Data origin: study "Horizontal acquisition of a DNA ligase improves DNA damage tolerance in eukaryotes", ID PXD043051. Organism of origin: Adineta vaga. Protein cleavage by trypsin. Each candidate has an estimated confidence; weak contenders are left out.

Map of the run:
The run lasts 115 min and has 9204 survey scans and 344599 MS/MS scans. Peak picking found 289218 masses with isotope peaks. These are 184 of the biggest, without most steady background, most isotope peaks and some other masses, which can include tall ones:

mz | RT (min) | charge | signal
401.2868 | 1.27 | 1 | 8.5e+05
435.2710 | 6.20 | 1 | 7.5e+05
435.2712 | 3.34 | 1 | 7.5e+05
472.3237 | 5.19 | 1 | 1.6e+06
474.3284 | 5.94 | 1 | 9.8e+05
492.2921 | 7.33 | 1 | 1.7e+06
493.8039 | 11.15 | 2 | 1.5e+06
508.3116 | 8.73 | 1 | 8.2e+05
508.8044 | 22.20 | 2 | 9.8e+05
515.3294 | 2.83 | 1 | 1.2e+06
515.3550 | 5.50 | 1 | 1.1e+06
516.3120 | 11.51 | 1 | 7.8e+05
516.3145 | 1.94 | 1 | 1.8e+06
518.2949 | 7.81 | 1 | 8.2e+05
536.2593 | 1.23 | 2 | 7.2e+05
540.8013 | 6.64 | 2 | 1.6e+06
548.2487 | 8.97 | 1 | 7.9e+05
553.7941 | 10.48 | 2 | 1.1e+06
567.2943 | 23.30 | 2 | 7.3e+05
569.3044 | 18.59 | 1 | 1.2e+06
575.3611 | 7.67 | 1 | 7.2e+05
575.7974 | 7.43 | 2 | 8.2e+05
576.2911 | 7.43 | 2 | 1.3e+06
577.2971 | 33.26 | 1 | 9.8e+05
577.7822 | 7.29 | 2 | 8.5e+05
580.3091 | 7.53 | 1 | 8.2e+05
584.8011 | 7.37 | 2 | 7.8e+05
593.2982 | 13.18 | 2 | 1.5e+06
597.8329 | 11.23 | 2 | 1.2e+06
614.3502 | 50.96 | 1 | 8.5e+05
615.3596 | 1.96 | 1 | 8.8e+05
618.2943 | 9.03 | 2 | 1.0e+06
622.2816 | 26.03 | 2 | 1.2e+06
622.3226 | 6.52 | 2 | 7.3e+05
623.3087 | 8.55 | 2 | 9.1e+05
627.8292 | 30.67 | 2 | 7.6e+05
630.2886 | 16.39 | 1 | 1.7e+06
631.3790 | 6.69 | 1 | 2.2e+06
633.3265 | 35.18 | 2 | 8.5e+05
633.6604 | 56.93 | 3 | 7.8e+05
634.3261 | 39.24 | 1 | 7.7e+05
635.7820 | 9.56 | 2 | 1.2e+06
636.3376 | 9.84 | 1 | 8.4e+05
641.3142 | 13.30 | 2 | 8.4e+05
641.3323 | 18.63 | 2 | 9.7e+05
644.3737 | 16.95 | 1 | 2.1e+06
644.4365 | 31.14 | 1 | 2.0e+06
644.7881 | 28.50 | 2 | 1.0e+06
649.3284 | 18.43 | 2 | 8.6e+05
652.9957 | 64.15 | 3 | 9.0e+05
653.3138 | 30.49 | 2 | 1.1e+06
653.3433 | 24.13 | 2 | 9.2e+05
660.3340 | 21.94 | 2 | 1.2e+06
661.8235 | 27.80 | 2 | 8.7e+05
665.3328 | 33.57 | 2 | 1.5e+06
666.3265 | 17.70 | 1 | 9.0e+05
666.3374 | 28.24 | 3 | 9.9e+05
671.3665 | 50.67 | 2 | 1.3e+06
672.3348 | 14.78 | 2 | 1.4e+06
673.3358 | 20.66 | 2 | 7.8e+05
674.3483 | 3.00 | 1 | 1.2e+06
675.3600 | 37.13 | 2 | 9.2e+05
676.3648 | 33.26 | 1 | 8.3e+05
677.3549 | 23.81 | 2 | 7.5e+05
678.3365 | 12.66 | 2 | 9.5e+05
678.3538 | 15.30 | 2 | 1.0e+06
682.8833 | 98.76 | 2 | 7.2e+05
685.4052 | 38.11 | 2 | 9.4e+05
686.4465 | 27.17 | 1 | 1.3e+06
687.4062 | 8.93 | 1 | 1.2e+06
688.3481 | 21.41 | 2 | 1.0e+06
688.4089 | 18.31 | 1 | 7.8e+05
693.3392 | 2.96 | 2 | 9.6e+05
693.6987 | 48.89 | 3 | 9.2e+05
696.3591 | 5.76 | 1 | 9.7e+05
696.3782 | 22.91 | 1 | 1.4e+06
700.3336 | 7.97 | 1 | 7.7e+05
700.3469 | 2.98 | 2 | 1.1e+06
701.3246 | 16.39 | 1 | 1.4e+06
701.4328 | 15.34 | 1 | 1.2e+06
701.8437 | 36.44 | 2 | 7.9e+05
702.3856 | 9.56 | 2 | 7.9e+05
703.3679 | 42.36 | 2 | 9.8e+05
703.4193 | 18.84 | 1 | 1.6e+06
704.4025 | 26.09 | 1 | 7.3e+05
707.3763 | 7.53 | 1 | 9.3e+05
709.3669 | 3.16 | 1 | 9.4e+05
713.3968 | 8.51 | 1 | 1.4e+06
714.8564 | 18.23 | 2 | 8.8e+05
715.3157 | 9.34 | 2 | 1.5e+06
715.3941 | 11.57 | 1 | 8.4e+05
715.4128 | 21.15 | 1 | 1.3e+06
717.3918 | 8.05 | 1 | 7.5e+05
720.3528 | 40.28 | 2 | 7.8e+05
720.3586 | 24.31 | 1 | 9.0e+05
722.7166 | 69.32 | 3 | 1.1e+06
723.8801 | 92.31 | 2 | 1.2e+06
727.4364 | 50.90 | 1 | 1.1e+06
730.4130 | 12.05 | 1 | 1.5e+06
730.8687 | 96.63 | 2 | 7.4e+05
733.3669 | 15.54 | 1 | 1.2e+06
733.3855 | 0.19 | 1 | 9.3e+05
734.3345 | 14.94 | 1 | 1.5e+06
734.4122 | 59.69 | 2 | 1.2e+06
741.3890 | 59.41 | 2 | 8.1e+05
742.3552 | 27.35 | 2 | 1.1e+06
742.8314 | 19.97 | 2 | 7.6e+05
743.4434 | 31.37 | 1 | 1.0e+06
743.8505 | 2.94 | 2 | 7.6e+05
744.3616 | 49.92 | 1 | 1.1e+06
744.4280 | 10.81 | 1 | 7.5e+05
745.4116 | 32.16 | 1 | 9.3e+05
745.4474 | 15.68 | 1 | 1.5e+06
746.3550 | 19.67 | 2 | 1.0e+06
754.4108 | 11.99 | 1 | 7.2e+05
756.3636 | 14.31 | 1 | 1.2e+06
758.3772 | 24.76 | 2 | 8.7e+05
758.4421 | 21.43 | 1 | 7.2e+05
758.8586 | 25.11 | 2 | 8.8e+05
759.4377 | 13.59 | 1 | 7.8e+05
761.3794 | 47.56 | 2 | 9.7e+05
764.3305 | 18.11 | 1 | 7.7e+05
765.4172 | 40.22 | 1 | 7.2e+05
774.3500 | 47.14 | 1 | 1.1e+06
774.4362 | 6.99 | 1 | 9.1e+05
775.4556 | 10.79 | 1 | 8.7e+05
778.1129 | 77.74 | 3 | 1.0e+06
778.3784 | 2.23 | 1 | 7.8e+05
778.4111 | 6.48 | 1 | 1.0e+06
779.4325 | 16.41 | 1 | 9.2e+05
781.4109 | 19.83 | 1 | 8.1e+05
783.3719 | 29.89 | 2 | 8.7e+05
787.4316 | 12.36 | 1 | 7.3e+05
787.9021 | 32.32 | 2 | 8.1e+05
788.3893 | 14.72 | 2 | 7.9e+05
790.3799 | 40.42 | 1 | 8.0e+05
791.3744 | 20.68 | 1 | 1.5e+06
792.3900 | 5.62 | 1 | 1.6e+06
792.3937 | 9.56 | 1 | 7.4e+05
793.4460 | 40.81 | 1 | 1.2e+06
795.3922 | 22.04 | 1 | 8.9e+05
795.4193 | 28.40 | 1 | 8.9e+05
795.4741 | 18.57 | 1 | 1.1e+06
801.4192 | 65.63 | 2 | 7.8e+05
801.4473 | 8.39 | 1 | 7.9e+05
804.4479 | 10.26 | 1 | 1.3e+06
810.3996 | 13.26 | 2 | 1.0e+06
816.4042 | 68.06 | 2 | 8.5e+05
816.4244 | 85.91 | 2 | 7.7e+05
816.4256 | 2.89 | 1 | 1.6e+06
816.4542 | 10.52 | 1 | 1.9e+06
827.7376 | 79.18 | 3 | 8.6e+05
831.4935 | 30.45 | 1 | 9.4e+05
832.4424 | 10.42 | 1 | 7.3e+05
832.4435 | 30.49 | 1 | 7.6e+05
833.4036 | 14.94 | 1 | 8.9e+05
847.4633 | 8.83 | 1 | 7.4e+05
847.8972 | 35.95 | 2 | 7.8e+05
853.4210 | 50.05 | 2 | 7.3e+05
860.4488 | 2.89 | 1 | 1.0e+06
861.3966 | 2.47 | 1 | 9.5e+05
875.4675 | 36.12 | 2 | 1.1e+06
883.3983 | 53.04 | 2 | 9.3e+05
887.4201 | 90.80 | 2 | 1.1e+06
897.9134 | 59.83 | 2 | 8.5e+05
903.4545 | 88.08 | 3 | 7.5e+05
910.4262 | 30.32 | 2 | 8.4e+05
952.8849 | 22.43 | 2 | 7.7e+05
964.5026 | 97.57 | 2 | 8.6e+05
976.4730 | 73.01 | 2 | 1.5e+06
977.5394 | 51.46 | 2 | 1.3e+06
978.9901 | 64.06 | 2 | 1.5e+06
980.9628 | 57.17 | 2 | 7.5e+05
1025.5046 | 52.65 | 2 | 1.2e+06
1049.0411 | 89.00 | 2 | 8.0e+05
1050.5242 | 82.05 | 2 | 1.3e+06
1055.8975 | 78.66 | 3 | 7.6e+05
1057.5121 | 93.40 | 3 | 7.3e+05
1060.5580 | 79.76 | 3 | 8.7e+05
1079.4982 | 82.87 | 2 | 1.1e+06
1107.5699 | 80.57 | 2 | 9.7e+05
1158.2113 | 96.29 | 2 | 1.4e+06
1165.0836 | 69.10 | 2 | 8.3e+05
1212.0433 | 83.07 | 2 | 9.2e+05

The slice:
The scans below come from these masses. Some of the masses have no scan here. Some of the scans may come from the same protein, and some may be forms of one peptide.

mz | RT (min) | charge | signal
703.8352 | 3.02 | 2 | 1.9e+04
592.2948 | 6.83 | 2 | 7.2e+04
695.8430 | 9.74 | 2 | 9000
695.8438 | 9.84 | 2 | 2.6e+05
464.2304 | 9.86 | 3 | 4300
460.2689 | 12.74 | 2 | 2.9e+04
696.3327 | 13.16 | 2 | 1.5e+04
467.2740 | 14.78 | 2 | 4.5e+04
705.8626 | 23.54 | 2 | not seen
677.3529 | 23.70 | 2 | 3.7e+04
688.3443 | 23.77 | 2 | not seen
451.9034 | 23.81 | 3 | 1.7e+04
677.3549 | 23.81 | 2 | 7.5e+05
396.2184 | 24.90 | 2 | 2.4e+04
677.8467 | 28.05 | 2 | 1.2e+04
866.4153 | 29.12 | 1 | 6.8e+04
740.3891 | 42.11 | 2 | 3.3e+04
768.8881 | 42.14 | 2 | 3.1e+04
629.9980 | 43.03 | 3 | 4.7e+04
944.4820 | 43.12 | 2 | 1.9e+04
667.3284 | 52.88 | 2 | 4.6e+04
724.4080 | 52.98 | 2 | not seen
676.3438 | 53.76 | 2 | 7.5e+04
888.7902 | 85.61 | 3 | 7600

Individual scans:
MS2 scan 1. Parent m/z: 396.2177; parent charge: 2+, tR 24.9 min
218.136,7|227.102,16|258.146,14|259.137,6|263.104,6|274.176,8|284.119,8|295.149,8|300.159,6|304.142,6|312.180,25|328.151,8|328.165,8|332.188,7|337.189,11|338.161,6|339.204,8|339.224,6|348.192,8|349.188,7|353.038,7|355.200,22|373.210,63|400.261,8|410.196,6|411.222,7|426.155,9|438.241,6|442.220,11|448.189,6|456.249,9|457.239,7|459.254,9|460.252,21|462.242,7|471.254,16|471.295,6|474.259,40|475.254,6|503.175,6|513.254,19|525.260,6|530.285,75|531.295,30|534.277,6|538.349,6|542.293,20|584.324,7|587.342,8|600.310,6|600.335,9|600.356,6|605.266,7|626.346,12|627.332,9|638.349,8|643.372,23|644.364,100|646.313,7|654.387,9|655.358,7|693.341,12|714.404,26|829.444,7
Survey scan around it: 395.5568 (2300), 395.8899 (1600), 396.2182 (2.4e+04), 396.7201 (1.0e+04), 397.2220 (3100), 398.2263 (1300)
Fragment matches: 373.210 = y(3) +PEK | 474.259 = y(4) +T | 587.342 = y(5) +L | 644.364 = y(6) +G | 258.146 = y(2)-H2O | 355.200 = y(3)-H2O | 456.249 = y(4)-H2O | 626.346 = y(6)-H2O | 627.332 = y(6)-NH3 | 328.151 = internal TPE
ID: FGLTPEK, 98%
Source protein: Troponin I (EDS130_LOCUS27884, A0A816ES91, Adineta ricciae)

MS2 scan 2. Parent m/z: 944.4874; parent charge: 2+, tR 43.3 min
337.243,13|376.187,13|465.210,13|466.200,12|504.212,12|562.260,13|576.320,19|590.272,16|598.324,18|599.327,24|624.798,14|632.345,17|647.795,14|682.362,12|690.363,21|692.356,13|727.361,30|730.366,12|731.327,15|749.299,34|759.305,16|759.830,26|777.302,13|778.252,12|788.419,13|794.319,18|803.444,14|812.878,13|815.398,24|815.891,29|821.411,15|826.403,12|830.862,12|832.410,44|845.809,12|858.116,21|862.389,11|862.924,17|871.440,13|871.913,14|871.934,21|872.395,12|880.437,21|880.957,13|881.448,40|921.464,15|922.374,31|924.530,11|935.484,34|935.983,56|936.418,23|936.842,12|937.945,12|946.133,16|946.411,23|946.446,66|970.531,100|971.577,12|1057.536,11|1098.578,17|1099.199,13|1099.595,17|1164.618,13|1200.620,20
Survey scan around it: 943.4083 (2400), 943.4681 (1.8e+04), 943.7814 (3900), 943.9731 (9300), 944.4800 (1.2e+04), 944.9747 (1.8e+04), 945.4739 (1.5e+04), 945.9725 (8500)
Fragment matches: 576.320 = y(5) | 690.363 = y(6) +N | 803.444 = y(7) +I | 880.437 = y(15)^2 | 598.324 = b(5) | 727.361 = b(6) +E | 871.440 = b(15)^2 | 871.934 = y(15)-NH3^2 | 862.924 = b(15)-NH3^2 | 935.484 = precursor-H2O^2 | 935.983 = precursor-NH3^2
ID: KPKEDEPNFINMANLK, 90%
Source protein: a variant or close relative of Troponin I (EDS130_LOCUS27884, A0A816ES91, Adineta ricciae)

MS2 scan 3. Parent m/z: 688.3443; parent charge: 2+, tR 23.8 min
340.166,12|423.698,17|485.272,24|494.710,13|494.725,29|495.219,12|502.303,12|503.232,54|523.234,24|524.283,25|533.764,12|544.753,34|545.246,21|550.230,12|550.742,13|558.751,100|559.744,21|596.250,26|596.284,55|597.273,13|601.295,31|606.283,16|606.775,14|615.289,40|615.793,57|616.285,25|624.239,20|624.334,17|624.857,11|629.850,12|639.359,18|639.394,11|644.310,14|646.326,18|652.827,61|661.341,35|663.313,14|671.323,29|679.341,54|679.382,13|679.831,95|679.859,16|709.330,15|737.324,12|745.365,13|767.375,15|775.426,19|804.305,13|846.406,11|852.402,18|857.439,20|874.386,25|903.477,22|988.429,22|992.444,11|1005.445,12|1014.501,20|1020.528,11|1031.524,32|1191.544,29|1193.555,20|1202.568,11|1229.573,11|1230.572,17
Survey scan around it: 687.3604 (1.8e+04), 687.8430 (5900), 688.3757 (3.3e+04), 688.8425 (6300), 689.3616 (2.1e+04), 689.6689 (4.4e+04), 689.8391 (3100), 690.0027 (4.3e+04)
Fragment matches: 502.303 = y(4) | 639.359 = y(5) +H | 903.477 = y(7) +E[+21.9819]L | 1031.524 = y(8) +Q | 1191.544 = y(9) +C[+57.0215] | 596.284 = y(9)^2 | 652.827 = y(10)^2 +L | 624.239 = b(5) | 737.324 = b(6) +L | 874.386 = b(7) +H | 988.429 = b(8) +N | 494.710 = b(8)^2 | 558.751 = b(9)^2 +Q | 1229.573 = b(10) +L | 615.289 = b(10)^2 | 485.272 = y(4)-NH3 | 1014.501 = y(8)-NH3 | 644.310 = y(10)-NH3^2 | 550.230 = b(9)-NH3^2 | 606.283 = b(10)-H2O^2 | 606.775 = b(10)-NH3^2 | 596.250 = a(5) | 709.330 = a(6) | 679.341 = precursor-H2O^2 | 679.831 = precursor-NH3^2 | 615.793 = b(10)^2 13C | 1230.572 = b(10) 13C
ID: ALC[+57.0215]QELHNQLK + a sodium ion in place of a proton (+21.982 Da) (site open), 90%
Source protein: a variant or close relative of Troponin I (EDS130_LOCUS27884, A0A816ES91, Adineta ricciae)

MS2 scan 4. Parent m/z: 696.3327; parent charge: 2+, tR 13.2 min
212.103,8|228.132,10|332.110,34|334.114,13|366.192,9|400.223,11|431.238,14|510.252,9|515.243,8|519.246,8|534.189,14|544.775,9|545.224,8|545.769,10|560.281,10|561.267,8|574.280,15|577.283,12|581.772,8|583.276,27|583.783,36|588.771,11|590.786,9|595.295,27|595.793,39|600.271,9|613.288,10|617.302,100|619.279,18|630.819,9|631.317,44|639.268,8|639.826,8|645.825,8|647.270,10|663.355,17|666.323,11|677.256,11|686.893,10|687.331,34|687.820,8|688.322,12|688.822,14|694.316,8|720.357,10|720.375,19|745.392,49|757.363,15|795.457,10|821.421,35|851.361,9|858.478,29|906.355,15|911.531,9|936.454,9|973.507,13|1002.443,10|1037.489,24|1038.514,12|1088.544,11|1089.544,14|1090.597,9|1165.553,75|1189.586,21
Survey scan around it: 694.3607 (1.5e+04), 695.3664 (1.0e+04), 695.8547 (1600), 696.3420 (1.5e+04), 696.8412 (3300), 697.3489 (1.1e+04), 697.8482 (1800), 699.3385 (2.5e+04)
Fragment matches: 431.238 = y(3) +QQR | 560.281 = y(4) +E | 617.302 = y(5) +G | 745.392 = y(6) +K | 858.478 = y(7) +L | 973.507 = y(8) +N[+0.9840] | 1088.544 = y(9) +D | 544.775 = y(9)^2 | 1189.586 = y(10) +T | 595.295 = y(10)^2 | 630.819 = y(11)^2 +A | 534.189 = b(5) | 647.270 = b(6) +L | 600.271 = y(5)-NH3 | 757.363 = b(7)-H2O | 619.279 = a(6) | 687.331 = precursor-H2O^2 | 687.820 = precursor-NH3^2 | 332.110 = internal TDN[+0.9840] | 595.793 = y(10)^2 13C | 688.322 = precursor-NH3^2 13C | 688.822 = precursor-NH3^2 13C2 | 1089.544 = y(9) 13C
ID: MATDN[+0.9840]LKGEQQR, 99%
Source protein: Troponin I (EDS130_LOCUS27884, A0A816ES91, Adineta ricciae)

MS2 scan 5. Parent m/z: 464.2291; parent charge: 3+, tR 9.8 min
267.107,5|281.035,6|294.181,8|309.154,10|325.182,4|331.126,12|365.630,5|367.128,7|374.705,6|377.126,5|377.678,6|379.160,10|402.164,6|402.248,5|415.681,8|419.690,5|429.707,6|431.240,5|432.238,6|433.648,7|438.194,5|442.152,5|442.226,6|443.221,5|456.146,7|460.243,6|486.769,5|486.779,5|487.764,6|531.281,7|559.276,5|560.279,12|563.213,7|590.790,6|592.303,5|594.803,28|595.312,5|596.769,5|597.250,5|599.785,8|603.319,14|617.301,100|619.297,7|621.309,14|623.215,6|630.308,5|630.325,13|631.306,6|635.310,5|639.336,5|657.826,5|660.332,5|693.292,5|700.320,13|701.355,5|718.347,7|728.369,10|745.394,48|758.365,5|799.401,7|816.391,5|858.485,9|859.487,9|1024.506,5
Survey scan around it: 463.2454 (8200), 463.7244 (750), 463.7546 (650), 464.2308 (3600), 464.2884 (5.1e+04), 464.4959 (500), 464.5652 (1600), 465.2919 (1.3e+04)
Compared with scan 4, this peptide measures about 0.99 Da lighter. The peaks in common include scan 4's y(3), y(4), y(5), y(6) and y(7). Shifted by that mass, divided by the ion's charge: that scan's y(10)^2 to 594.803, y(11)^2 to 630.325.
Fragment matches: 431.240 = y(3) +QQR | 560.279 = y(4) +E | 617.301 = y(5) +G | 309.154 = y(5)^2 | 745.394 = y(6) +K | 858.485 = y(7) +L | 486.769 = y(8)^2 +N | 594.803 = y(10)^2 +TD | 630.325 = y(11)^2 +A | 728.369 = y(6)-NH3 | 621.309 = y(11)-H2O^2 | 599.785 = b(11)-H2O^2 | 331.126 = internal TDN | 402.164 = internal ATDN | 859.487 = y(7) 13C
ID: MATDNLKGEQQR, 99%
Source protein: Troponin I (EDS130_LOCUS27884, A0A816ES91, Adineta ricciae)

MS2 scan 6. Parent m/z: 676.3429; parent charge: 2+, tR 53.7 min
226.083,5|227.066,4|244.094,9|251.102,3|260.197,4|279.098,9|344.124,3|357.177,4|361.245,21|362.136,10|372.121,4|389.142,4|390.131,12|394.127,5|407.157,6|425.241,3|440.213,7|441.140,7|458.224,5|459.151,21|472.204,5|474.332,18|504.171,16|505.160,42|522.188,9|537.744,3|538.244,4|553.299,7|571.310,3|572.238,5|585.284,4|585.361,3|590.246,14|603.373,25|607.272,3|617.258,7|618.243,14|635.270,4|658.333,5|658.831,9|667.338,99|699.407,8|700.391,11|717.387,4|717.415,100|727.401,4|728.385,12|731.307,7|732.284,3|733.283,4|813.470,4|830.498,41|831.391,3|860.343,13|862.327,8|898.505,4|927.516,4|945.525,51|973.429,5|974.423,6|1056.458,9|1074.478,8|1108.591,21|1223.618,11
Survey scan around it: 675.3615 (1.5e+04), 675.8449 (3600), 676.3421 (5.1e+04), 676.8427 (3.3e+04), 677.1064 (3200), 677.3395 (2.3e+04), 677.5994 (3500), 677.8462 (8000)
Fragment matches: 260.197 = y(2) +IK | 361.245 = y(3) +T | 474.332 = y(4) +L | 603.373 = y(5) +E | 717.415 = y(6) +N | 830.498 = y(7) +I | 945.525 = y(8) +D | 1108.591 = y(9) +Y | 1223.618 = y(10) +D | 244.094 = b(2) +QD | 407.157 = b(3) +Y | 522.188 = b(4) +D | 635.270 = b(5) +I | 585.361 = y(5)-H2O | 699.407 = y(6)-H2O | 700.391 = y(6)-NH3 | 813.470 = y(7)-NH3 | 927.516 = y(8)-H2O | 226.083 = b(2)-H2O | 227.066 = b(2)-NH3 | 390.131 = b(3)-NH3 | 504.171 = b(4)-H2O | 505.160 = b(4)-NH3 | 617.258 = b(5)-H2O | 618.243 = b(5)-NH3 | 731.307 = b(6)-H2O | 732.284 = b(6)-NH3 | 860.343 = b(7)-H2O | 973.429 = b(8)-H2O | 1074.478 = b(9)-H2O | 607.272 = a(5) | 667.338 = precursor-H2O^2 | 251.102 = internal DY-CO | 279.098 = internal DY | 357.177 = internal INE | 394.127 = internal DYD | 458.224 = internal NELT | 472.204 = internal DINE | 974.423 = b(8)-H2O 13C
ID: QDYDINELTIK, 99%
Source protein: a variant or close relative of Troponin I (EDS130_LOCUS27884, A0A816ES91, Adineta ricciae)

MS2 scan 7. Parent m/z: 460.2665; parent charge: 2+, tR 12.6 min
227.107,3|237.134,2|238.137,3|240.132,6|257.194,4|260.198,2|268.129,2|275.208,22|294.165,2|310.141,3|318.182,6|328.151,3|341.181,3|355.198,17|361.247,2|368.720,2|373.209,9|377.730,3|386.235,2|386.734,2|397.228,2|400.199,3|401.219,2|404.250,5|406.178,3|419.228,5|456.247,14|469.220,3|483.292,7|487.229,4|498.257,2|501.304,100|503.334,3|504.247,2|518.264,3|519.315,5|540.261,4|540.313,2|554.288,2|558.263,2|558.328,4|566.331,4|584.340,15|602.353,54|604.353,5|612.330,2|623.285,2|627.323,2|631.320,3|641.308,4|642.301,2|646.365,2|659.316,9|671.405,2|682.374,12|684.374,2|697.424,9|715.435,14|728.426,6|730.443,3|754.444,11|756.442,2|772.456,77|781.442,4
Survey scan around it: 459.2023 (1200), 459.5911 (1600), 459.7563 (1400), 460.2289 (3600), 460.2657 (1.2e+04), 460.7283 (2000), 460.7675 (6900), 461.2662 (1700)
Compared with scan 1, the neutral mass is about 128.10 Da heavier. Shifted by that mass: scan 1's y(3) to 501.304 (y(4) here), y(4) to 602.353 (y(5) here), y(5) to 715.435 (y(6) here), y(6) to 772.456 (y(7) here).
Fragment matches: 275.208 = y(2) +KK | 404.250 = y(3) +E | 501.304 = y(4) +P | 602.353 = y(5) +T | 715.435 = y(6) +L | 772.456 = y(7) +G | 386.734 = y(7)^2 | 318.182 = b(3) +FGL | 419.228 = b(4) +T | 386.235 = y(3)-H2O | 483.292 = y(4)-H2O | 584.340 = y(5)-H2O | 697.424 = y(6)-H2O | 754.444 = y(7)-H2O | 377.730 = y(7)-H2O^2 | 401.219 = b(4)-H2O | 627.323 = b(6)-H2O | 310.141 = internal TPE-H2O | 328.151 = internal TPE | 355.198 = internal PEK | 456.247 = internal TPEK
ID: FGLTPEKK, 99%
Source protein: Troponin I (EDS130_LOCUS27884, A0A816ES91, Adineta ricciae)

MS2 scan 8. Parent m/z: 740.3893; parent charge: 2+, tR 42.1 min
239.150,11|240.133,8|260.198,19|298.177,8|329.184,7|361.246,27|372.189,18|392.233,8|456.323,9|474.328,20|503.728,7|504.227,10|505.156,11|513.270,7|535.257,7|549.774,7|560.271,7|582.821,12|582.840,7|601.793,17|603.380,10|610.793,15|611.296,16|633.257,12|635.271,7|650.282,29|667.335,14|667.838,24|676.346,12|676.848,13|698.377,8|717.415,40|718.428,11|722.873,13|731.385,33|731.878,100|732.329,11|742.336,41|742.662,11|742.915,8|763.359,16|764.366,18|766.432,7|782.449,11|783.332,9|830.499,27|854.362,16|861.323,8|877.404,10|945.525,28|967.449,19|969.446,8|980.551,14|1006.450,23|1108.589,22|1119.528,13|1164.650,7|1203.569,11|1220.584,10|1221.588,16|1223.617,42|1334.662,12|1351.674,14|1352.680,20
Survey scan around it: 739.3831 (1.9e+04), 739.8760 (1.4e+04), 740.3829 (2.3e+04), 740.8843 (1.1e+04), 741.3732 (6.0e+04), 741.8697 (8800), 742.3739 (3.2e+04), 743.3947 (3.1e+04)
Relative to scan 6, this peptide measures about 128.09 Da heavier. The peaks in common include that scan's y(3), y(4), y(5), y(6), y(7), y(8), y(9) and y(10). Shifted by that mass: that scan's b(2) to 372.189 (b(3) here), b(3) to 535.257 (b(4) here), b(4) to 650.282 (b(5) here), b(5) to 763.359 (b(6) here).
Fragment matches: 260.198 = y(2) +IK | 361.246 = y(3) +T | 474.328 = y(4) +L | 603.380 = y(5) +E | 717.415 = y(6) +N | 830.499 = y(7) +I | 945.525 = y(8) +D | 1108.589 = y(9) +Y | 1223.617 = y(10) +D | 1351.674 = y(11) +Q | 676.346 = y(11)^2 | 372.189 = b(3) +KQD | 535.257 = b(4) +Y | 650.282 = b(5) +D | 763.359 = b(6) +I | 877.404 = b(7) +N | 1006.450 = b(8) +E | 503.728 = b(8)^2 | 1119.528 = b(9) +L | 560.271 = b(9)^2 | 1220.584 = b(10) +T | 610.793 = b(10)^2 | 667.335 = b(11)^2 +I | 456.323 = y(4)-H2O | 1334.662 = y(11)-NH3 | 239.150 = b(2)-H2O | 240.133 = b(2)-NH3 | 633.257 = b(5)-NH3 | 1203.569 = b(10)-NH3 | 601.793 = b(10)-H2O^2 | 731.385 = precursor-H2O^2 | 731.878 = precursor-NH3^2 | 611.296 = b(10)^2 13C | 676.848 = y(11)^2 13C | 1352.680 = y(11) 13C
ID: KQDYDINELTIK, 99%
Source protein: a variant or close relative of Troponin I (EDS130_LOCUS27884, A0A816ES91, Adineta ricciae)
Likely interfering peptide: AGGVEVIANEYSDR (2+, m/z 740.35): 513.270 = b(6) | 783.332 = y(6) | 854.362 = y(7) | 967.449 = y(8)

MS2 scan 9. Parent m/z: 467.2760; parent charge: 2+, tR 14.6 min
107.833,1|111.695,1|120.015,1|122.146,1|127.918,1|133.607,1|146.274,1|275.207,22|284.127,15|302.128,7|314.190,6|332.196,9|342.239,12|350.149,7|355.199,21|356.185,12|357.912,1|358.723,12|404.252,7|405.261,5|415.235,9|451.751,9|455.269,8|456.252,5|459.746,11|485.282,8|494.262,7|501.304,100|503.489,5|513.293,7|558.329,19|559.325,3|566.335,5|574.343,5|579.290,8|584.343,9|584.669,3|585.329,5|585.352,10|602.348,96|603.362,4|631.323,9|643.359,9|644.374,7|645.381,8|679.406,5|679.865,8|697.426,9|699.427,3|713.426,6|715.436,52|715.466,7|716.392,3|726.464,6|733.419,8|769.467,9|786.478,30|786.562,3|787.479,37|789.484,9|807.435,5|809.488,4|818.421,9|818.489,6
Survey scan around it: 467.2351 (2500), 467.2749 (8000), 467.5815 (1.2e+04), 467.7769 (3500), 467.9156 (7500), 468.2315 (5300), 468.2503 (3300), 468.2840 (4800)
Fragment matches: 275.207 = y(2) +KK | 404.252 = y(3) +E | 501.304 = y(4) +P | 602.348 = y(5) +T | 715.436 = y(6) +L | 786.478 = y(7) +A | 332.196 = b(3) +FAL | 584.343 = y(5)-H2O | 585.329 = y(5)-NH3 | 697.426 = y(6)-H2O | 314.190 = b(3)-H2O | 415.235 = b(4)-H2O | 355.199 = internal PEK
ID: FALTPEKK, 99%
Source protein: a variant or close relative of Troponin I (EDS130_LOCUS27884, A0A816ES91, Adineta ricciae)

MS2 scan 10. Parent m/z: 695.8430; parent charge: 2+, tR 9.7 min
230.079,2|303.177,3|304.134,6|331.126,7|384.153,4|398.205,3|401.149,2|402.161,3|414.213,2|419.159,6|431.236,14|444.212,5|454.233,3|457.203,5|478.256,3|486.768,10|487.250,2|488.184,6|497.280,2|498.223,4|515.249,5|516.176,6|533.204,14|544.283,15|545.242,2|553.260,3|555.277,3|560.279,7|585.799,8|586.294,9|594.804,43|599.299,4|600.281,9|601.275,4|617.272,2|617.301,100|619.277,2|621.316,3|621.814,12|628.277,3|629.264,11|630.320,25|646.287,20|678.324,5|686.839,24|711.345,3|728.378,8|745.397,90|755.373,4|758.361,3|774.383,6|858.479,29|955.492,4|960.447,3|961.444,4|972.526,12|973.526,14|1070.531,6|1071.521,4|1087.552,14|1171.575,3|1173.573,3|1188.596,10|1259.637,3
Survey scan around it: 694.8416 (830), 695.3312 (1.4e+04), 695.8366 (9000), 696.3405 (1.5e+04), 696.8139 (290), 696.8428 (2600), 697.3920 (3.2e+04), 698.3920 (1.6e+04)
Same neutral mass as scan 5, in a different charge state and at about the same time. Recurring here: scan 5's y(3), y(4), y(5), y(6), y(7), y(8)^2, y(10)^2 and y(11)^2.
Fragment matches: 303.177 = y(2) +QR | 431.236 = y(3) +Q | 560.279 = y(4) +E | 617.301 = y(5) +G | 745.397 = y(6) +K | 858.479 = y(7) +L | 972.526 = y(8) +N | 486.768 = y(8)^2 | 1087.552 = y(9) +D | 544.283 = y(9)^2 | 1188.596 = y(10) +T | 594.804 = y(10)^2 | 1259.637 = y(11) +A | 630.320 = y(11)^2 | 304.134 = b(3) +MAT | 419.159 = b(4) +D | 533.204 = b(5) +N | 646.287 = b(6) +L | 774.383 = b(7) +K | 960.447 = b(9) +GE | 414.213 = y(3)-NH3 | 600.281 = y(5)-NH3 | 728.378 = y(6)-NH3 | 955.492 = y(8)-NH3 | 478.256 = y(8)-NH3^2 | 1070.531 = y(9)-NH3 | 1171.575 = y(10)-NH3 | 585.799 = y(10)-H2O^2 | 586.294 = y(10)-NH3^2 | 621.316 = y(11)-H2O^2 | 621.814 = y(11)-NH3^2 | 401.149 = b(4)-H2O | 516.176 = b(5)-NH3 | 628.277 = b(6)-H2O | 629.264 = b(6)-NH3 | 686.839 = precursor-H2O^2 | 230.079 = internal DN | 331.126 = internal TDN | 402.161 = internal ATDN | 444.212 = internal TDNL | 973.526 = y(8) 13C
ID: MATDNLKGEQQR, 99%
Source protein: Troponin I (EDS130_LOCUS27884, A0A816ES91, Adineta ricciae)

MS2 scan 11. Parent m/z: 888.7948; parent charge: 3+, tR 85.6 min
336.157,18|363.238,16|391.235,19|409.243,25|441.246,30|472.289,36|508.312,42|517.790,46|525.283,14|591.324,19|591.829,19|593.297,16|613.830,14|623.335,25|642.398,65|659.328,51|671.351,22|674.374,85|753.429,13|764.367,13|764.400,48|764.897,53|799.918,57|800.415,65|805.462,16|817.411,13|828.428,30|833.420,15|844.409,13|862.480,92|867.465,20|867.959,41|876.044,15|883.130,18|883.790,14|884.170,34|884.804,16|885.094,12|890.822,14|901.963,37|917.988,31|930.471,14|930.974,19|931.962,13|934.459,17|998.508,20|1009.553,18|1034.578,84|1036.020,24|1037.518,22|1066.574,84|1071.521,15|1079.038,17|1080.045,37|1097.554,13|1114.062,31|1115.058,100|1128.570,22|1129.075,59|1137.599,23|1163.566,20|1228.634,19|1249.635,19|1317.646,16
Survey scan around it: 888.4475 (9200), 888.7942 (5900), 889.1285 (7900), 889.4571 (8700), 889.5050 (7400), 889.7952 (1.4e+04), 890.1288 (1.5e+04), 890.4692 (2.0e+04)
Fragment matches: none made
ID: unidentified

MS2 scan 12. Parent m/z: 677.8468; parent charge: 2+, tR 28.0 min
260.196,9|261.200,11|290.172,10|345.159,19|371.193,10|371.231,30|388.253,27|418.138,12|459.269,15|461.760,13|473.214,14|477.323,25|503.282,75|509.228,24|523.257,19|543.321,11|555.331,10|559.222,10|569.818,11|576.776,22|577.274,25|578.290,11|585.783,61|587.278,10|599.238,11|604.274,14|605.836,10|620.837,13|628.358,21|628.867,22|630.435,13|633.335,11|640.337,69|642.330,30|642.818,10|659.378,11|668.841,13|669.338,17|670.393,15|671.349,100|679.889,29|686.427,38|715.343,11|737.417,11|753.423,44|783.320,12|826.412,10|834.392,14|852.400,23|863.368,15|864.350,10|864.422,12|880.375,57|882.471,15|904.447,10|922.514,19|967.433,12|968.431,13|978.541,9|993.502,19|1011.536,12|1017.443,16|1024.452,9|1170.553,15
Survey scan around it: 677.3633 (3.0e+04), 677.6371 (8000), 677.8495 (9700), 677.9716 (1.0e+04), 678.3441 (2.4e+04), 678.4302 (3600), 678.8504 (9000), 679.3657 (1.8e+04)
Relative to scan 3, the neutral mass is about 20.99 Da lighter. Moved by the same mass, divided by the ion's charge: scan 3's b(8) to 967.433, y(7) to 882.471, y(9) to 1170.553, y(9)^2 to 585.783, y(10)^2 to 642.330.
Fragment matches: 260.196 = y(2) +LK | 388.253 = y(3) +Q | 503.282 = y(4) +N[+0.9840] | 640.337 = y(5) +H | 753.423 = y(6) +L | 882.471 = y(7) +E | 1170.553 = y(9) +C[+57.0215]Q | 585.783 = y(9)^2 | 642.330 = y(10)^2 +L | 345.159 = b(3) +ALC[+57.0215] | 473.214 = b(4) +Q | 715.343 = b(6) +EL | 852.400 = b(7) +H | 967.433 = b(8) +N[+0.9840] | 371.231 = y(3)-NH3 | 993.502 = y(8)-NH3 | 576.776 = y(9)-H2O^2 | 577.274 = y(9)-NH3^2 | 834.392 = b(7)-H2O | 668.841 = precursor-H2O^2 | 669.338 = precursor-NH3^2 | 371.193 = internal QEL | 418.138 = internal C[+57.0215]QE | 968.431 = b(8) 13C
ID: ALC[+57.0215]QELHN[+0.9840]QLK, 98%
Source protein: a variant or close relative of Troponin I (EDS130_LOCUS27884, A0A816ES91, Adineta ricciae)

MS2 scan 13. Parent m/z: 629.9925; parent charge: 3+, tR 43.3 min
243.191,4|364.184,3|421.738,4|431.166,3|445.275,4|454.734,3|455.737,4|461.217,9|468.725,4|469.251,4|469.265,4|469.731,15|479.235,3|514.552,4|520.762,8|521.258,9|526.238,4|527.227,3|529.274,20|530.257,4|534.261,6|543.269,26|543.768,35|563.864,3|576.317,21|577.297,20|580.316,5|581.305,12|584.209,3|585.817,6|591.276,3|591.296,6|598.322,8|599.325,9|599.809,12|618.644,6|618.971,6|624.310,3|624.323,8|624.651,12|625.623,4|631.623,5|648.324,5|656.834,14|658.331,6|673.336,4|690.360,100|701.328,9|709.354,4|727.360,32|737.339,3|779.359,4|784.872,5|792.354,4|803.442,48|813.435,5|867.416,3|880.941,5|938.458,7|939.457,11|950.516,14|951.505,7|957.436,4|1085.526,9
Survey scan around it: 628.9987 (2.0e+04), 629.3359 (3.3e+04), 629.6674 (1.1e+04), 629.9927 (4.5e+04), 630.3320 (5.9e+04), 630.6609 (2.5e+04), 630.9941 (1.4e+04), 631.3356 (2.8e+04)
Same neutral mass as scan 2, at another charge and at about the same time. The peaks in common include that scan's b(5), b(6), y(5), y(6) and y(7).
Fragment matches: 445.275 = y(4) | 576.317 = y(5) +M | 690.360 = y(6) +N | 803.442 = y(7) +I | 950.516 = y(8) +F | 581.305 = y(10)^2 +PN | 598.322 = b(5) | 727.360 = b(6) +E | 364.184 = b(6)^2 | 938.458 = b(8) +PN | 469.731 = b(8)^2 | 1085.526 = b(9) +F | 543.269 = b(9)^2 | 599.809 = b(10)^2 +I | 656.834 = b(11)^2 +N | 673.336 = y(6)-NH3 | 580.316 = b(5)-H2O | 709.354 = b(6)-H2O | 461.217 = b(8)-NH3^2 | 534.261 = b(9)-H2O^2 | 591.296 = b(10)-NH3^2 | 648.324 = b(11)-NH3^2 | 624.323 = precursor-NH3^3 | 543.768 = b(9)^2 13C
ID: KPKEDEPNFINMANLK, 90%
Source protein: a variant or close relative of Troponin I (EDS130_LOCUS27884, A0A816ES91, Adineta ricciae)

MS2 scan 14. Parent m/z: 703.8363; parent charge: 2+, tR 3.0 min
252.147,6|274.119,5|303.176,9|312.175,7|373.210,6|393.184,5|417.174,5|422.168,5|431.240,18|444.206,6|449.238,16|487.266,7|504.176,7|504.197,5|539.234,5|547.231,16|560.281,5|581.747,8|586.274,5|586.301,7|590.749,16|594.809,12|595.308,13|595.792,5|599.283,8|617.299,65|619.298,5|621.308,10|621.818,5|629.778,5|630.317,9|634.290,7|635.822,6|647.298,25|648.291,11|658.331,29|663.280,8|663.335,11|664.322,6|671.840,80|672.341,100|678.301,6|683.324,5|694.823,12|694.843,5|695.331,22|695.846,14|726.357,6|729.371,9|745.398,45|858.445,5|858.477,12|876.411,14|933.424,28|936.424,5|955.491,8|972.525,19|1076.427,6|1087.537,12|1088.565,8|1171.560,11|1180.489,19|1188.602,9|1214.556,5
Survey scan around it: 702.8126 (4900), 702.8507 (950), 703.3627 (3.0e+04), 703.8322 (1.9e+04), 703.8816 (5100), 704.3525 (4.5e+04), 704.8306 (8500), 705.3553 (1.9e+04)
Compared with scan 10, the neutral mass is about 15.99 Da heavier. The peaks in common include scan 10's y(5), y(6), y(7), y(8), y(9), y(10), y(10)^2 and y(11)^2.
Fragment matches: 303.176 = y(2) +QR | 431.240 = y(3) +Q | 560.281 = y(4) +E | 617.299 = y(5) +G | 745.398 = y(6) +K | 858.477 = y(7) +L | 972.525 = y(8) +N | 1087.537 = y(9) +D | 1188.602 = y(10) +T | 594.809 = y(10)^2 | 630.317 = y(11)^2 +A | 599.283 = y(5)-H2O | 955.491 = y(8)-NH3 | 1171.560 = y(10)-NH3 | 621.308 = y(11)-H2O^2 | 621.818 = y(11)-NH3^2 | 1214.556 = b(11)-H2O | 671.840 = precursor-CH4SO^2 | 694.823 = precursor-H2O^2 | 695.331 = precursor-NH3^2 | 595.308 = y(10)^2 13C | 672.341 = precursor-CH4SO^2 13C
ID: M[+15.9949]ATDNLKGEQQR, 99%
Source protein: Troponin I (EDS130_LOCUS27884, A0A816ES91, Adineta ricciae)

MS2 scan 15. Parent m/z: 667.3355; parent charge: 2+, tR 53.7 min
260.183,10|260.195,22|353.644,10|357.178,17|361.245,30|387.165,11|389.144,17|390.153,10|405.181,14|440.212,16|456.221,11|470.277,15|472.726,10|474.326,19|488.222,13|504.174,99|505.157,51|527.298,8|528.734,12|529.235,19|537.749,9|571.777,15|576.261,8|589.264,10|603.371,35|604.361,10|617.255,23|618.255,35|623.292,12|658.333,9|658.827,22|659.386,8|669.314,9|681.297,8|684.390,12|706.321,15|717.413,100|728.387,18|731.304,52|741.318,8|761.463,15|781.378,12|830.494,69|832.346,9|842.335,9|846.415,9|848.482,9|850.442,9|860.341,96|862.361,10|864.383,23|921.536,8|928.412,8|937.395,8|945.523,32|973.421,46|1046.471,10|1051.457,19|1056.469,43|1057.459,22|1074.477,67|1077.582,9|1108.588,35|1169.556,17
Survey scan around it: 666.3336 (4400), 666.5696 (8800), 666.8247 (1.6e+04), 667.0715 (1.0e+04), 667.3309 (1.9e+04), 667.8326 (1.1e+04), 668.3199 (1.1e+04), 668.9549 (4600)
Compared with scan 6, the neutral mass is about 18.01 Da lighter. The peaks in common include that scan's y(2), y(3), y(4), y(5), y(6), y(7), y(8) and y(9). Moved by the same mass: that scan's b(3) to 389.144, b(4) to 504.174, b(5) to 617.255.
Fragment matches: 260.195 = y(2) +IK | 361.245 = y(3) +T | 474.326 = y(4) +L | 603.371 = y(5) +E | 717.413 = y(6) +N | 830.494 = y(7) +I | 945.523 = y(8) +D | 1108.588 = y(9) +Y | 389.144 = b(3) +QD[-18.0106]Y | 504.174 = b(4) +D | 617.255 = b(5) +I | 731.304 = b(6) +N | 860.341 = b(7) +E | 973.421 = b(8) +L | 1074.477 = b(9) +T | 842.335 = b(7)-H2O | 1056.469 = b(9)-H2O | 1057.459 = b(9)-NH3 | 1169.556 = b(10)-H2O | 589.264 = a(5) | 832.346 = a(7) | 1046.471 = a(9) | 658.333 = precursor-H2O^2 | 658.827 = precursor-NH3^2 | 357.178 = internal INE
ID: QD[-18.0106]YDINELTIK, 85%
Source protein: a variant or close relative of Troponin I (EDS130_LOCUS27884, A0A816ES91, Adineta ricciae)

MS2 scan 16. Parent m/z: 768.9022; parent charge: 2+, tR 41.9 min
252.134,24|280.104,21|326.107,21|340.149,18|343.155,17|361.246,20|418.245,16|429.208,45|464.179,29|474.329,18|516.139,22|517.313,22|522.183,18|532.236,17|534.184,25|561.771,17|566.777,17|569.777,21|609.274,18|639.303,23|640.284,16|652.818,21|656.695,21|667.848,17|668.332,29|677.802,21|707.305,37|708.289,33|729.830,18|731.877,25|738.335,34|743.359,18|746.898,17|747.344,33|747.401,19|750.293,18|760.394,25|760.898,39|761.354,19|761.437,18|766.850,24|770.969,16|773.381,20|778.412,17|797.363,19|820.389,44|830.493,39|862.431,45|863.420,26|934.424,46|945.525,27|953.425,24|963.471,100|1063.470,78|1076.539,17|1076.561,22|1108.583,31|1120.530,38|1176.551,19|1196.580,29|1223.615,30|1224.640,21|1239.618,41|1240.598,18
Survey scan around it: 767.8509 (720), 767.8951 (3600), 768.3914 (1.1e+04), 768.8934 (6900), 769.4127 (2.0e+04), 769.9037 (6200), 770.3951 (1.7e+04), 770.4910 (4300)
Compared with scan 8, this peptide measures about 57.03 Da heavier. Recurring here: scan 8's y(3), y(4), y(7), y(8), y(9) and y(10). Shifted by that mass: scan 8's b(3) to 429.208, b(5) to 707.305, b(6) to 820.389, b(7) to 934.424, b(8) to 1063.470.
Fragment matches: 361.246 = y(3) +TIK | 474.329 = y(4) +L | 830.493 = y(7) +INE | 945.525 = y(8) +D | 1108.583 = y(9) +Y | 1223.615 = y(10) +D | 429.208 = b(3) +K[+57.0215]QD | 707.305 = b(5) +YD | 820.389 = b(6) +I | 934.424 = b(7) +N | 1063.470 = b(8) +E | 532.236 = b(8)^2 | 1176.551 = b(9) +L | 639.303 = b(10)^2 +T | 760.394 = precursor-NH3^2 | 522.183 = internal QDYD | 760.898 = precursor-NH3^2 13C
ID: K[+57.0215]QDYDINELTIK, 70%
Source protein: a variant or close relative of Troponin I (EDS130_LOCUS27884, A0A816ES91, Adineta ricciae), if the peptide is right

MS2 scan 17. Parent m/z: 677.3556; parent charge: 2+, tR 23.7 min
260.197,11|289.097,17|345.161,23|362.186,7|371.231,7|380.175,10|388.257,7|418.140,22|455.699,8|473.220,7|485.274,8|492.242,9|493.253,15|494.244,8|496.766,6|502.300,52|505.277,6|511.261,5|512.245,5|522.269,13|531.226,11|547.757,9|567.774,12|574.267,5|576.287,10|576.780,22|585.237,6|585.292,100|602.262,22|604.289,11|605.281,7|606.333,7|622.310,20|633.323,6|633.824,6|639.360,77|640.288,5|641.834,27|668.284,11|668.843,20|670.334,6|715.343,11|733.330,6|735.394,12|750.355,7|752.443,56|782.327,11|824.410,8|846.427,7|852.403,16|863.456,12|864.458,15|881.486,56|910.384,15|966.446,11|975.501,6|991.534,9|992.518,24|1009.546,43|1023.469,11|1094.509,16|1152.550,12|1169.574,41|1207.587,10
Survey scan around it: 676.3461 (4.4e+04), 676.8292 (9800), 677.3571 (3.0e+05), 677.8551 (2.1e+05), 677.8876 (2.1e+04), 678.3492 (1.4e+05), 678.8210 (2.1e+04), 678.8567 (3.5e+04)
Compared with scan 12, the neutral mass is about 0.98 Da lighter. Shared peaks include that scan's b(3), b(4), b(6), b(7), y(2) and y(3). Shifted by that mass: scan 12's b(8) to 966.446, y(4) to 502.300, y(5) to 639.360, y(6) to 752.443, y(7) to 881.486.
Fragment matches: 260.197 = y(2) +LK | 388.257 = y(3) +Q | 502.300 = y(4) +N | 639.360 = y(5) +H | 752.443 = y(6) +L | 881.486 = y(7) +E | 1009.546 = y(8) +Q | 505.277 = y(8)^2 | 1169.574 = y(9) +C[+57.0215] | 585.292 = y(9)^2 | 641.834 = y(10)^2 +L | 345.161 = b(3) +ALC[+57.0215] | 473.220 = b(4) +Q | 602.262 = b(5) +E | 715.343 = b(6) +L | 852.403 = b(7) +H | 966.446 = b(8) +N | 1094.509 = b(9) +Q | 547.757 = b(9)^2 | 1207.587 = b(10) +L | 371.231 = y(3)-NH3 | 485.274 = y(4)-NH3 | 864.458 = y(7)-NH3 | 991.534 = y(8)-H2O | 992.518 = y(8)-NH3 | 496.766 = y(8)-NH3^2 | 1152.550 = y(9)-NH3 | 576.287 = y(9)-H2O^2 | 576.780 = y(9)-NH3^2 | 633.323 = y(10)-NH3^2 | 585.237 = b(5)-NH3 | 574.267 = a(5) | 824.410 = a(7) | 668.843 = precursor-NH3^2 | 289.097 = internal C[+57.0215]Q | 418.140 = internal C[+57.0215]QE | 493.253 = internal LHNQ | 531.226 = internal LC[+57.0215]QE | 633.824 = y(10)-NH3^2 13C
ID: ALC[+57.0215]QELHNQLK, 99%
Source protein: a variant or close relative of Troponin I (EDS130_LOCUS27884, A0A816ES91, Adineta ricciae)

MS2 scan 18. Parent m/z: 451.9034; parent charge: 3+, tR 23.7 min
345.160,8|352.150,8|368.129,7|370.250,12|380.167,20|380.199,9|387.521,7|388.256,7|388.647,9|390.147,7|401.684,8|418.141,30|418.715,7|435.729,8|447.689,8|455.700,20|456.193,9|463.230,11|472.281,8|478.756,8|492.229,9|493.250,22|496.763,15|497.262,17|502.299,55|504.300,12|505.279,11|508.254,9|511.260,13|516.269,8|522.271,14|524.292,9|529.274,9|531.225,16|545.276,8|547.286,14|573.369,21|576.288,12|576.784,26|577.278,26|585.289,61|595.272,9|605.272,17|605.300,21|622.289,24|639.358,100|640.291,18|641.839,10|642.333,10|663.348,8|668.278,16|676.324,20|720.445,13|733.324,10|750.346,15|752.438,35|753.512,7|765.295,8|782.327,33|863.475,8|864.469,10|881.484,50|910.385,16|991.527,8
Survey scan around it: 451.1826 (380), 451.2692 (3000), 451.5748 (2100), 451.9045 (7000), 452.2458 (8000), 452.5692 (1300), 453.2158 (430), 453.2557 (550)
The same neutral mass as scan 17, in a different charge state and at about the same time. Recurring here: scan 17's y(3), y(4), y(5), y(6), y(7), y(8)^2, y(9)^2 and y(10)^2.
Fragment matches: 388.256 = y(3) +QLK | 502.299 = y(4) +N | 639.358 = y(5) +H | 752.438 = y(6) +L | 881.484 = y(7) +E | 505.279 = y(8)^2 +Q | 585.289 = y(9)^2 +C[+57.0215] | 641.839 = y(10)^2 +L | 345.160 = b(3) +ALC[+57.0215] | 863.475 = y(7)-H2O | 864.469 = y(7)-NH3 | 991.527 = y(8)-H2O | 496.763 = y(8)-NH3^2 | 576.288 = y(9)-H2O^2 | 576.784 = y(9)-NH3^2 | 456.193 = b(4)-NH3 | 380.167 = internal HNQ | 418.141 = internal C[+57.0215]QE | 493.250 = internal LHNQ | 508.254 = internal QELH | 531.225 = internal LC[+57.0215]QE | 497.262 = y(8)-NH3^2 13C
ID: ALC[+57.0215]QELHNQLK, 99%
Source protein: a variant or close relative of Troponin I (EDS130_LOCUS27884, A0A816ES91, Adineta ricciae)

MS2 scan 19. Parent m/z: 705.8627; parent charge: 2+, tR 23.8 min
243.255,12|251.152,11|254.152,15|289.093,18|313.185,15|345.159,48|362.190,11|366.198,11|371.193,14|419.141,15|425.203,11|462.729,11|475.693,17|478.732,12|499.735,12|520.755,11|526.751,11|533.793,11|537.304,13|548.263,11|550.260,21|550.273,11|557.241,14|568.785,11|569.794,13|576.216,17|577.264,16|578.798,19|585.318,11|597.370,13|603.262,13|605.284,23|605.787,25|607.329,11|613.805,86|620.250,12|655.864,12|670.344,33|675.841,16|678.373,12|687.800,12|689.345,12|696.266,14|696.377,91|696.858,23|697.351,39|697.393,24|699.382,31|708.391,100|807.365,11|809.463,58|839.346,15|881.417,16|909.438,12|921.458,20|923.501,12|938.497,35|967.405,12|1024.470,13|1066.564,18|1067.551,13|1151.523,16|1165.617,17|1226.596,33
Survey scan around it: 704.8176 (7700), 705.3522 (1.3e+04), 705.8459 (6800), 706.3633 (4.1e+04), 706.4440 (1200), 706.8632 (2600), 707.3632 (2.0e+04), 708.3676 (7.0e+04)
Compared with scan 17, the neutral mass is about 57.01 Da heavier. Recurring here: scan 17's b(3). Moved by the same mass: that scan's b(7) to 909.438, b(9) to 1151.523, y(5) to 696.377, y(6) to 809.463, y(7) to 938.497.
Fragment matches: 696.377 = y(5) | 809.463 = y(6) +L | 938.497 = y(7) +E | 1066.564 = y(8) +Q | 533.793 = y(8)^2 | 1226.596 = y(9) +C[+57.0215] | 613.805 = y(9)^2 | 670.344 = y(10)^2 +L | 345.159 = b(3) +ALC[+57.0215] | 909.438 = b(7) | 1151.523 = b(9) +NQ | 605.284 = y(9)-NH3^2 | 696.858 = precursor-H2O^2 | 697.351 = precursor-NH3^2 | 371.193 = internal QEL | 550.273 = internal LH[+57.0215]NQ | 605.787 = y(9)-NH3^2 13C
ID: ALC[+57.0215]QELH[+57.0215]NQLK, 90%
Source protein: a variant or close relative of Troponin I (EDS130_LOCUS27884, A0A816ES91, Adineta ricciae)

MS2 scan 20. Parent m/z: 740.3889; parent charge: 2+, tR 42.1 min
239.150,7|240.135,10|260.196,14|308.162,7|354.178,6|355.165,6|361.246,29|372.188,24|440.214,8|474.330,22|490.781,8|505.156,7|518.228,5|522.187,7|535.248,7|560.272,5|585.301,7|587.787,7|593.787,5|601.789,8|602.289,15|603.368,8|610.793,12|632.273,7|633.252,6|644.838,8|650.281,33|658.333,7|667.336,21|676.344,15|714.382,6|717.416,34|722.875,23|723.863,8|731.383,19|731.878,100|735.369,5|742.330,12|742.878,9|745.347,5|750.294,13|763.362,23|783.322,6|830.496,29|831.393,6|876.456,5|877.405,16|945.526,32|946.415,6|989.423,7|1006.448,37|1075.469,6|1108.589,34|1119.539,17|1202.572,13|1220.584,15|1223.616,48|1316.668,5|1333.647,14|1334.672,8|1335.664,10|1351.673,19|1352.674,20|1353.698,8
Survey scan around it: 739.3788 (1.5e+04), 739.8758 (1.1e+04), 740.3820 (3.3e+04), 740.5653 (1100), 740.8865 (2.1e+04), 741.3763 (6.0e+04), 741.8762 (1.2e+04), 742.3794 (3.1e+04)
Same precursor as scan 8 and at about the same time. Shared peaks include scan 8's y(5), y(6), y(7), y(8), y(9), y(10), y(11) and y(11)^2.
Fragment matches: 260.196 = y(2) +IK | 361.246 = y(3) +T | 474.330 = y(4) +L | 603.368 = y(5) +E | 717.416 = y(6) +N | 830.496 = y(7) +I | 945.526 = y(8) +D | 1108.589 = y(9) +Y | 1223.616 = y(10) +D | 1351.673 = y(11) +Q | 676.344 = y(11)^2 | 372.188 = b(3) +KQD | 535.248 = b(4) +Y | 650.281 = b(5) +D | 763.362 = b(6) +I | 877.405 = b(7) +N | 1006.448 = b(8) +E | 1119.539 = b(9) +L | 560.272 = b(9)^2 | 1220.584 = b(10) +T | 610.793 = b(10)^2 | 667.336 = b(11)^2 +I | 239.150 = b(2)-H2O | 240.135 = b(2)-NH3 | 354.178 = b(3)-H2O | 355.165 = b(3)-NH3 | 518.228 = b(4)-NH3 | 632.273 = b(5)-H2O | 633.252 = b(5)-NH3 | 745.347 = b(6)-H2O | 989.423 = b(8)-NH3 | 1202.572 = b(10)-H2O | 601.789 = b(10)-H2O^2 | 602.289 = b(10)-NH3^2 | 658.333 = b(11)-H2O^2 | 735.369 = a(6) | 731.383 = precursor-H2O^2 | 731.878 = precursor-NH3^2 | 522.187 = internal QDYD | 1352.674 = y(11) 13C
ID: KQDYDINELTIK, 99%
Source protein: a variant or close relative of Troponin I (EDS130_LOCUS27884, A0A816ES91, Adineta ricciae)

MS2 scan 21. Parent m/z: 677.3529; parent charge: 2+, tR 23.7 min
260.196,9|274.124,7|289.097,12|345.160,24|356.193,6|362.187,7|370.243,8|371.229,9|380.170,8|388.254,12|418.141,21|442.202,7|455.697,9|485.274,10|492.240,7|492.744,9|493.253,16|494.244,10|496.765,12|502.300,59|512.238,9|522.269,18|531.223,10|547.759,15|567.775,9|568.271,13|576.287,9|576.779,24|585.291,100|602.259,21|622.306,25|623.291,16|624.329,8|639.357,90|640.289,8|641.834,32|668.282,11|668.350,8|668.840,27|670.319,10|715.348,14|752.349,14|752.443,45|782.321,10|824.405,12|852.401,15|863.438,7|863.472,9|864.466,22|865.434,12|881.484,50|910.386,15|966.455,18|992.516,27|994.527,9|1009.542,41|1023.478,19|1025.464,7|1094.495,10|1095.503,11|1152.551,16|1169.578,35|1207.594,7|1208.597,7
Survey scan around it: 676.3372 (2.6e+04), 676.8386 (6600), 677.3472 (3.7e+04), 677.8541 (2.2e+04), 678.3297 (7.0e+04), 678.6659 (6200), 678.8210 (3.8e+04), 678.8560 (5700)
The same neutral mass as scan 18, at another charge and at about the same time. The peaks in common include scan 18's b(3), y(3), y(4), y(5), y(6), y(7), y(9)^2 and y(10)^2.
Fragment matches: 260.196 = y(2) +LK | 388.254 = y(3) +Q | 502.300 = y(4) +N | 639.357 = y(5) +H | 752.443 = y(6) +L | 881.484 = y(7) +E | 1009.542 = y(8) +Q | 1169.578 = y(9) +C[+57.0215] | 585.291 = y(9)^2 | 641.834 = y(10)^2 +L | 345.160 = b(3) +ALC[+57.0215] | 602.259 = b(5) +QE | 715.348 = b(6) +L | 852.401 = b(7) +H | 966.455 = b(8) +N | 1094.495 = b(9) +Q | 547.759 = b(9)^2 | 1207.594 = b(10) +L | 370.243 = y(3)-H2O | 371.229 = y(3)-NH3 | 485.274 = y(4)-NH3 | 863.472 = y(7)-H2O | 864.466 = y(7)-NH3 | 992.516 = y(8)-NH3 | 496.765 = y(8)-NH3^2 | 1152.551 = y(9)-NH3 | 576.287 = y(9)-H2O^2 | 576.779 = y(9)-NH3^2 | 824.405 = a(7) | 668.350 = precursor-H2O^2 | 668.840 = precursor-NH3^2 | 274.124 = internal LC[+57.0215] | 289.097 = internal C[+57.0215]Q | 356.193 = internal NQL | 380.170 = internal HNQ | 418.141 = internal C[+57.0215]QE | 493.253 = internal LHNQ | 531.223 = internal LC[+57.0215]QE | 1095.503 = b(9) 13C | 1208.597 = b(10) 13C
ID: ALC[+57.0215]QELHNQLK, 99%
Source protein: a variant or close relative of Troponin I (EDS130_LOCUS27884, A0A816ES91, Adineta ricciae)

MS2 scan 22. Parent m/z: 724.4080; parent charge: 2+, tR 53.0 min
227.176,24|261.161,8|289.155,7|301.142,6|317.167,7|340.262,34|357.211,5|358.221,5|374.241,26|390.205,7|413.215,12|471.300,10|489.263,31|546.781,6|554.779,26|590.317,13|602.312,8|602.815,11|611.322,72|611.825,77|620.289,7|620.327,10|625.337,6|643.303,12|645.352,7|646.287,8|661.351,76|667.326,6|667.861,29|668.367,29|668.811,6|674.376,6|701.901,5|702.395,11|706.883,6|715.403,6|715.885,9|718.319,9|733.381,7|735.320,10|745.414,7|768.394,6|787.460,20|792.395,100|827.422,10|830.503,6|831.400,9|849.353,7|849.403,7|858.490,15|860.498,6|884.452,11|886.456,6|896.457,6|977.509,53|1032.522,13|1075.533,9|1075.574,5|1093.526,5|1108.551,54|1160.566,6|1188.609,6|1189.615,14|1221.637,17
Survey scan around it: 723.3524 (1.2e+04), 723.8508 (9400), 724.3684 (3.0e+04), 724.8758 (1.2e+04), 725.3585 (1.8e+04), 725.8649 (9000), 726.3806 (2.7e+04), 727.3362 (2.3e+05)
Fragment matches: 374.241 = y(3) +NLK | 489.263 = y(4) +D | 590.317 = y(5) +T | 661.351 = y(6) +A | 792.395 = y(7) +M | 977.509 = y(8) +K[+57.0215] | 1108.551 = y(9) +M | 554.779 = y(9)^2 | 1221.637 = y(10) +I | 611.322 = y(10)^2 | 667.861 = y(11)^2 +L | 227.176 = b(2) +LL | 340.262 = b(3) +I | 471.300 = b(4) +M | 787.460 = b(6) +K[+57.0215]M | 858.490 = b(7) +A | 1188.609 = b(10) +TDN | 357.211 = y(3)-NH3 | 602.312 = y(10)-H2O^2 | 602.815 = y(10)-NH3^2 | 830.503 = a(7) | 715.403 = precursor-H2O^2 | 715.885 = precursor-NH3^2 | 317.167 = internal MK[+57.0215] | 611.825 = y(10)^2 13C | 668.367 = y(11)^2 13C
ID: LLIMK[+57.0215]MATDNLK, 75%
Source protein: Troponin I (EDS130_LOCUS27884, A0A816ES91, Adineta ricciae), if the peptide is right

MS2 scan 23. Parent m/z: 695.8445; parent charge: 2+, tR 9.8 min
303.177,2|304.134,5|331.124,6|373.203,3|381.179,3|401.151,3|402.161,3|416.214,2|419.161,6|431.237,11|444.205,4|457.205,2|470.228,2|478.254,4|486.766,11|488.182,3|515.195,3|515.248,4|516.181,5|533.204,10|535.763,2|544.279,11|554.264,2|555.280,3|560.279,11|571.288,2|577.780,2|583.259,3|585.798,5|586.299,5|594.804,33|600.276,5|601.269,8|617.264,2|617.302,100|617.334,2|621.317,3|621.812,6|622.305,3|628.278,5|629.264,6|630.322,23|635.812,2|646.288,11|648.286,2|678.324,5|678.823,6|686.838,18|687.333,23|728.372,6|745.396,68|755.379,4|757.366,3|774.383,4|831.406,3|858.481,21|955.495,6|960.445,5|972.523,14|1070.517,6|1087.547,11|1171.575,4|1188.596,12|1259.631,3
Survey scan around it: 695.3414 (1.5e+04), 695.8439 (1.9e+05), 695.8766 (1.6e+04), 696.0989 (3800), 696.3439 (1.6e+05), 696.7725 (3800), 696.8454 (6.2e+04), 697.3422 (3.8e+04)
The same precursor as scan 10 and at about the same time. Recurring here: that scan's y(8), y(8)^2, y(9), y(9)^2, y(10), y(10)^2, y(11) and y(11)^2.
Fragment matches: 303.177 = y(2) +QR | 431.237 = y(3) +Q | 560.279 = y(4) +E | 617.302 = y(5) +G | 745.396 = y(6) +K | 373.203 = y(6)^2 | 858.481 = y(7) +L | 972.523 = y(8) +N | 486.766 = y(8)^2 | 1087.547 = y(9) +D | 544.279 = y(9)^2 | 1188.596 = y(10) +T | 594.804 = y(10)^2 | 1259.631 = y(11) +A | 630.322 = y(11)^2 | 304.134 = b(3) +MAT | 419.161 = b(4) +D | 533.204 = b(5) +N | 646.288 = b(6) +L | 774.383 = b(7) +K | 831.406 = b(8) +G | 960.445 = b(9) +E | 600.276 = y(5)-NH3 | 728.372 = y(6)-NH3 | 955.495 = y(8)-NH3 | 478.254 = y(8)-NH3^2 | 1070.517 = y(9)-NH3 | 535.763 = y(9)-NH3^2 | 1171.575 = y(10)-NH3 | 585.798 = y(10)-H2O^2 | 621.317 = y(11)-H2O^2 | 621.812 = y(11)-NH3^2 | 401.151 = b(4)-H2O | 515.195 = b(5)-H2O | 516.181 = b(5)-NH3 | 628.278 = b(6)-H2O | 629.264 = b(6)-NH3 | 686.838 = precursor-H2O^2 | 687.333 = precursor-NH3^2 | 331.124 = internal TDN | 402.161 = internal ATDN | 586.299 = y(10)-H2O^2 13C
ID: MATDNLKGEQQR, 99%
Source protein: Troponin I (EDS130_LOCUS27884, A0A816ES91, Adineta ricciae)

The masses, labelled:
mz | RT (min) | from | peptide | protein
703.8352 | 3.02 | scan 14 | M[+15.9949]ATDNLKGEQQR | Troponin I (A0A816ES91)
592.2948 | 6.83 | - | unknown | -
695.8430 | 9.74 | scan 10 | MATDNLKGEQQR | Troponin I (A0A816ES91)
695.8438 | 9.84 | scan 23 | MATDNLKGEQQR | Troponin I (A0A816ES91)
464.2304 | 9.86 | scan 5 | MATDNLKGEQQR | Troponin I (A0A816ES91)
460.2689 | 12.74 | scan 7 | FGLTPEKK | Troponin I (A0A816ES91)
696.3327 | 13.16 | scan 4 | MATDN[+0.9840]LKGEQQR | Troponin I (A0A816ES91)
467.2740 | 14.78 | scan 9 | FALTPEKK | a variant or close relative of Troponin I (A0A816ES91)
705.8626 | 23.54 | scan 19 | ALC[+57.0215]QELH[+57.0215]NQLK | a variant or close relative of Troponin I (A0A816ES91)
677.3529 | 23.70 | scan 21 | ALC[+57.0215]QELHNQLK | a variant or close relative of Troponin I (A0A816ES91)
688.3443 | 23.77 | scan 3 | ALC[+57.0215]QELHNQLK with a sodium ion in place of a proton (+21.982 Da) (unlocalised) | a variant or close relative of Troponin I (A0A816ES91)
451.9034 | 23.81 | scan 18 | ALC[+57.0215]QELHNQLK | a variant or close relative of Troponin I (A0A816ES91)
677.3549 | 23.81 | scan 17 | ALC[+57.0215]QELHNQLK | a variant or close relative of Troponin I (A0A816ES91)
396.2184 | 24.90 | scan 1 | FGLTPEK | Troponin I (A0A816ES91)
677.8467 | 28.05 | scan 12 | ALC[+57.0215]QELHN[+0.9840]QLK | a variant or close relative of Troponin I (A0A816ES91)
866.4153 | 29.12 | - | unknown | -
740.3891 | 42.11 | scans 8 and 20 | KQDYDINELTIK | a variant or close relative of Troponin I (A0A816ES91)
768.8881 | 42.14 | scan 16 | K[+57.0215]QDYDINELTIK (uncertain) | a variant or close relative of Troponin I (A0A816ES91), if the peptide is right
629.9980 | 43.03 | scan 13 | KPKEDEPNFINMANLK | a variant or close relative of Troponin I (A0A816ES91)
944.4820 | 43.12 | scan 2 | KPKEDEPNFINMANLK | a variant or close relative of Troponin I (A0A816ES91)
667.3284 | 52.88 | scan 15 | QD[-18.0106]YDINELTIK | a variant or close relative of Troponin I (A0A816ES91)
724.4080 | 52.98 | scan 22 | LLIMK[+57.0215]MATDNLK (uncertain) | Troponin I (A0A816ES91), if the peptide is right
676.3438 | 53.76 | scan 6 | QDYDINELTIK | a variant or close relative of Troponin I (A0A816ES91)
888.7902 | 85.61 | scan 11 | unknown | -

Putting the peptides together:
- Scans 1, 2, 3, 4, 5, 6, 7, 8, 9, 10, 12, 13, 14, 15, 17, 18, 19, 20, 21 and 23: 8 peptides of Troponin I (EDS130_LOCUS27884, A0A816ES91, Adineta ricciae) or of its close relatives. Scans 16 and 22 may belong here too.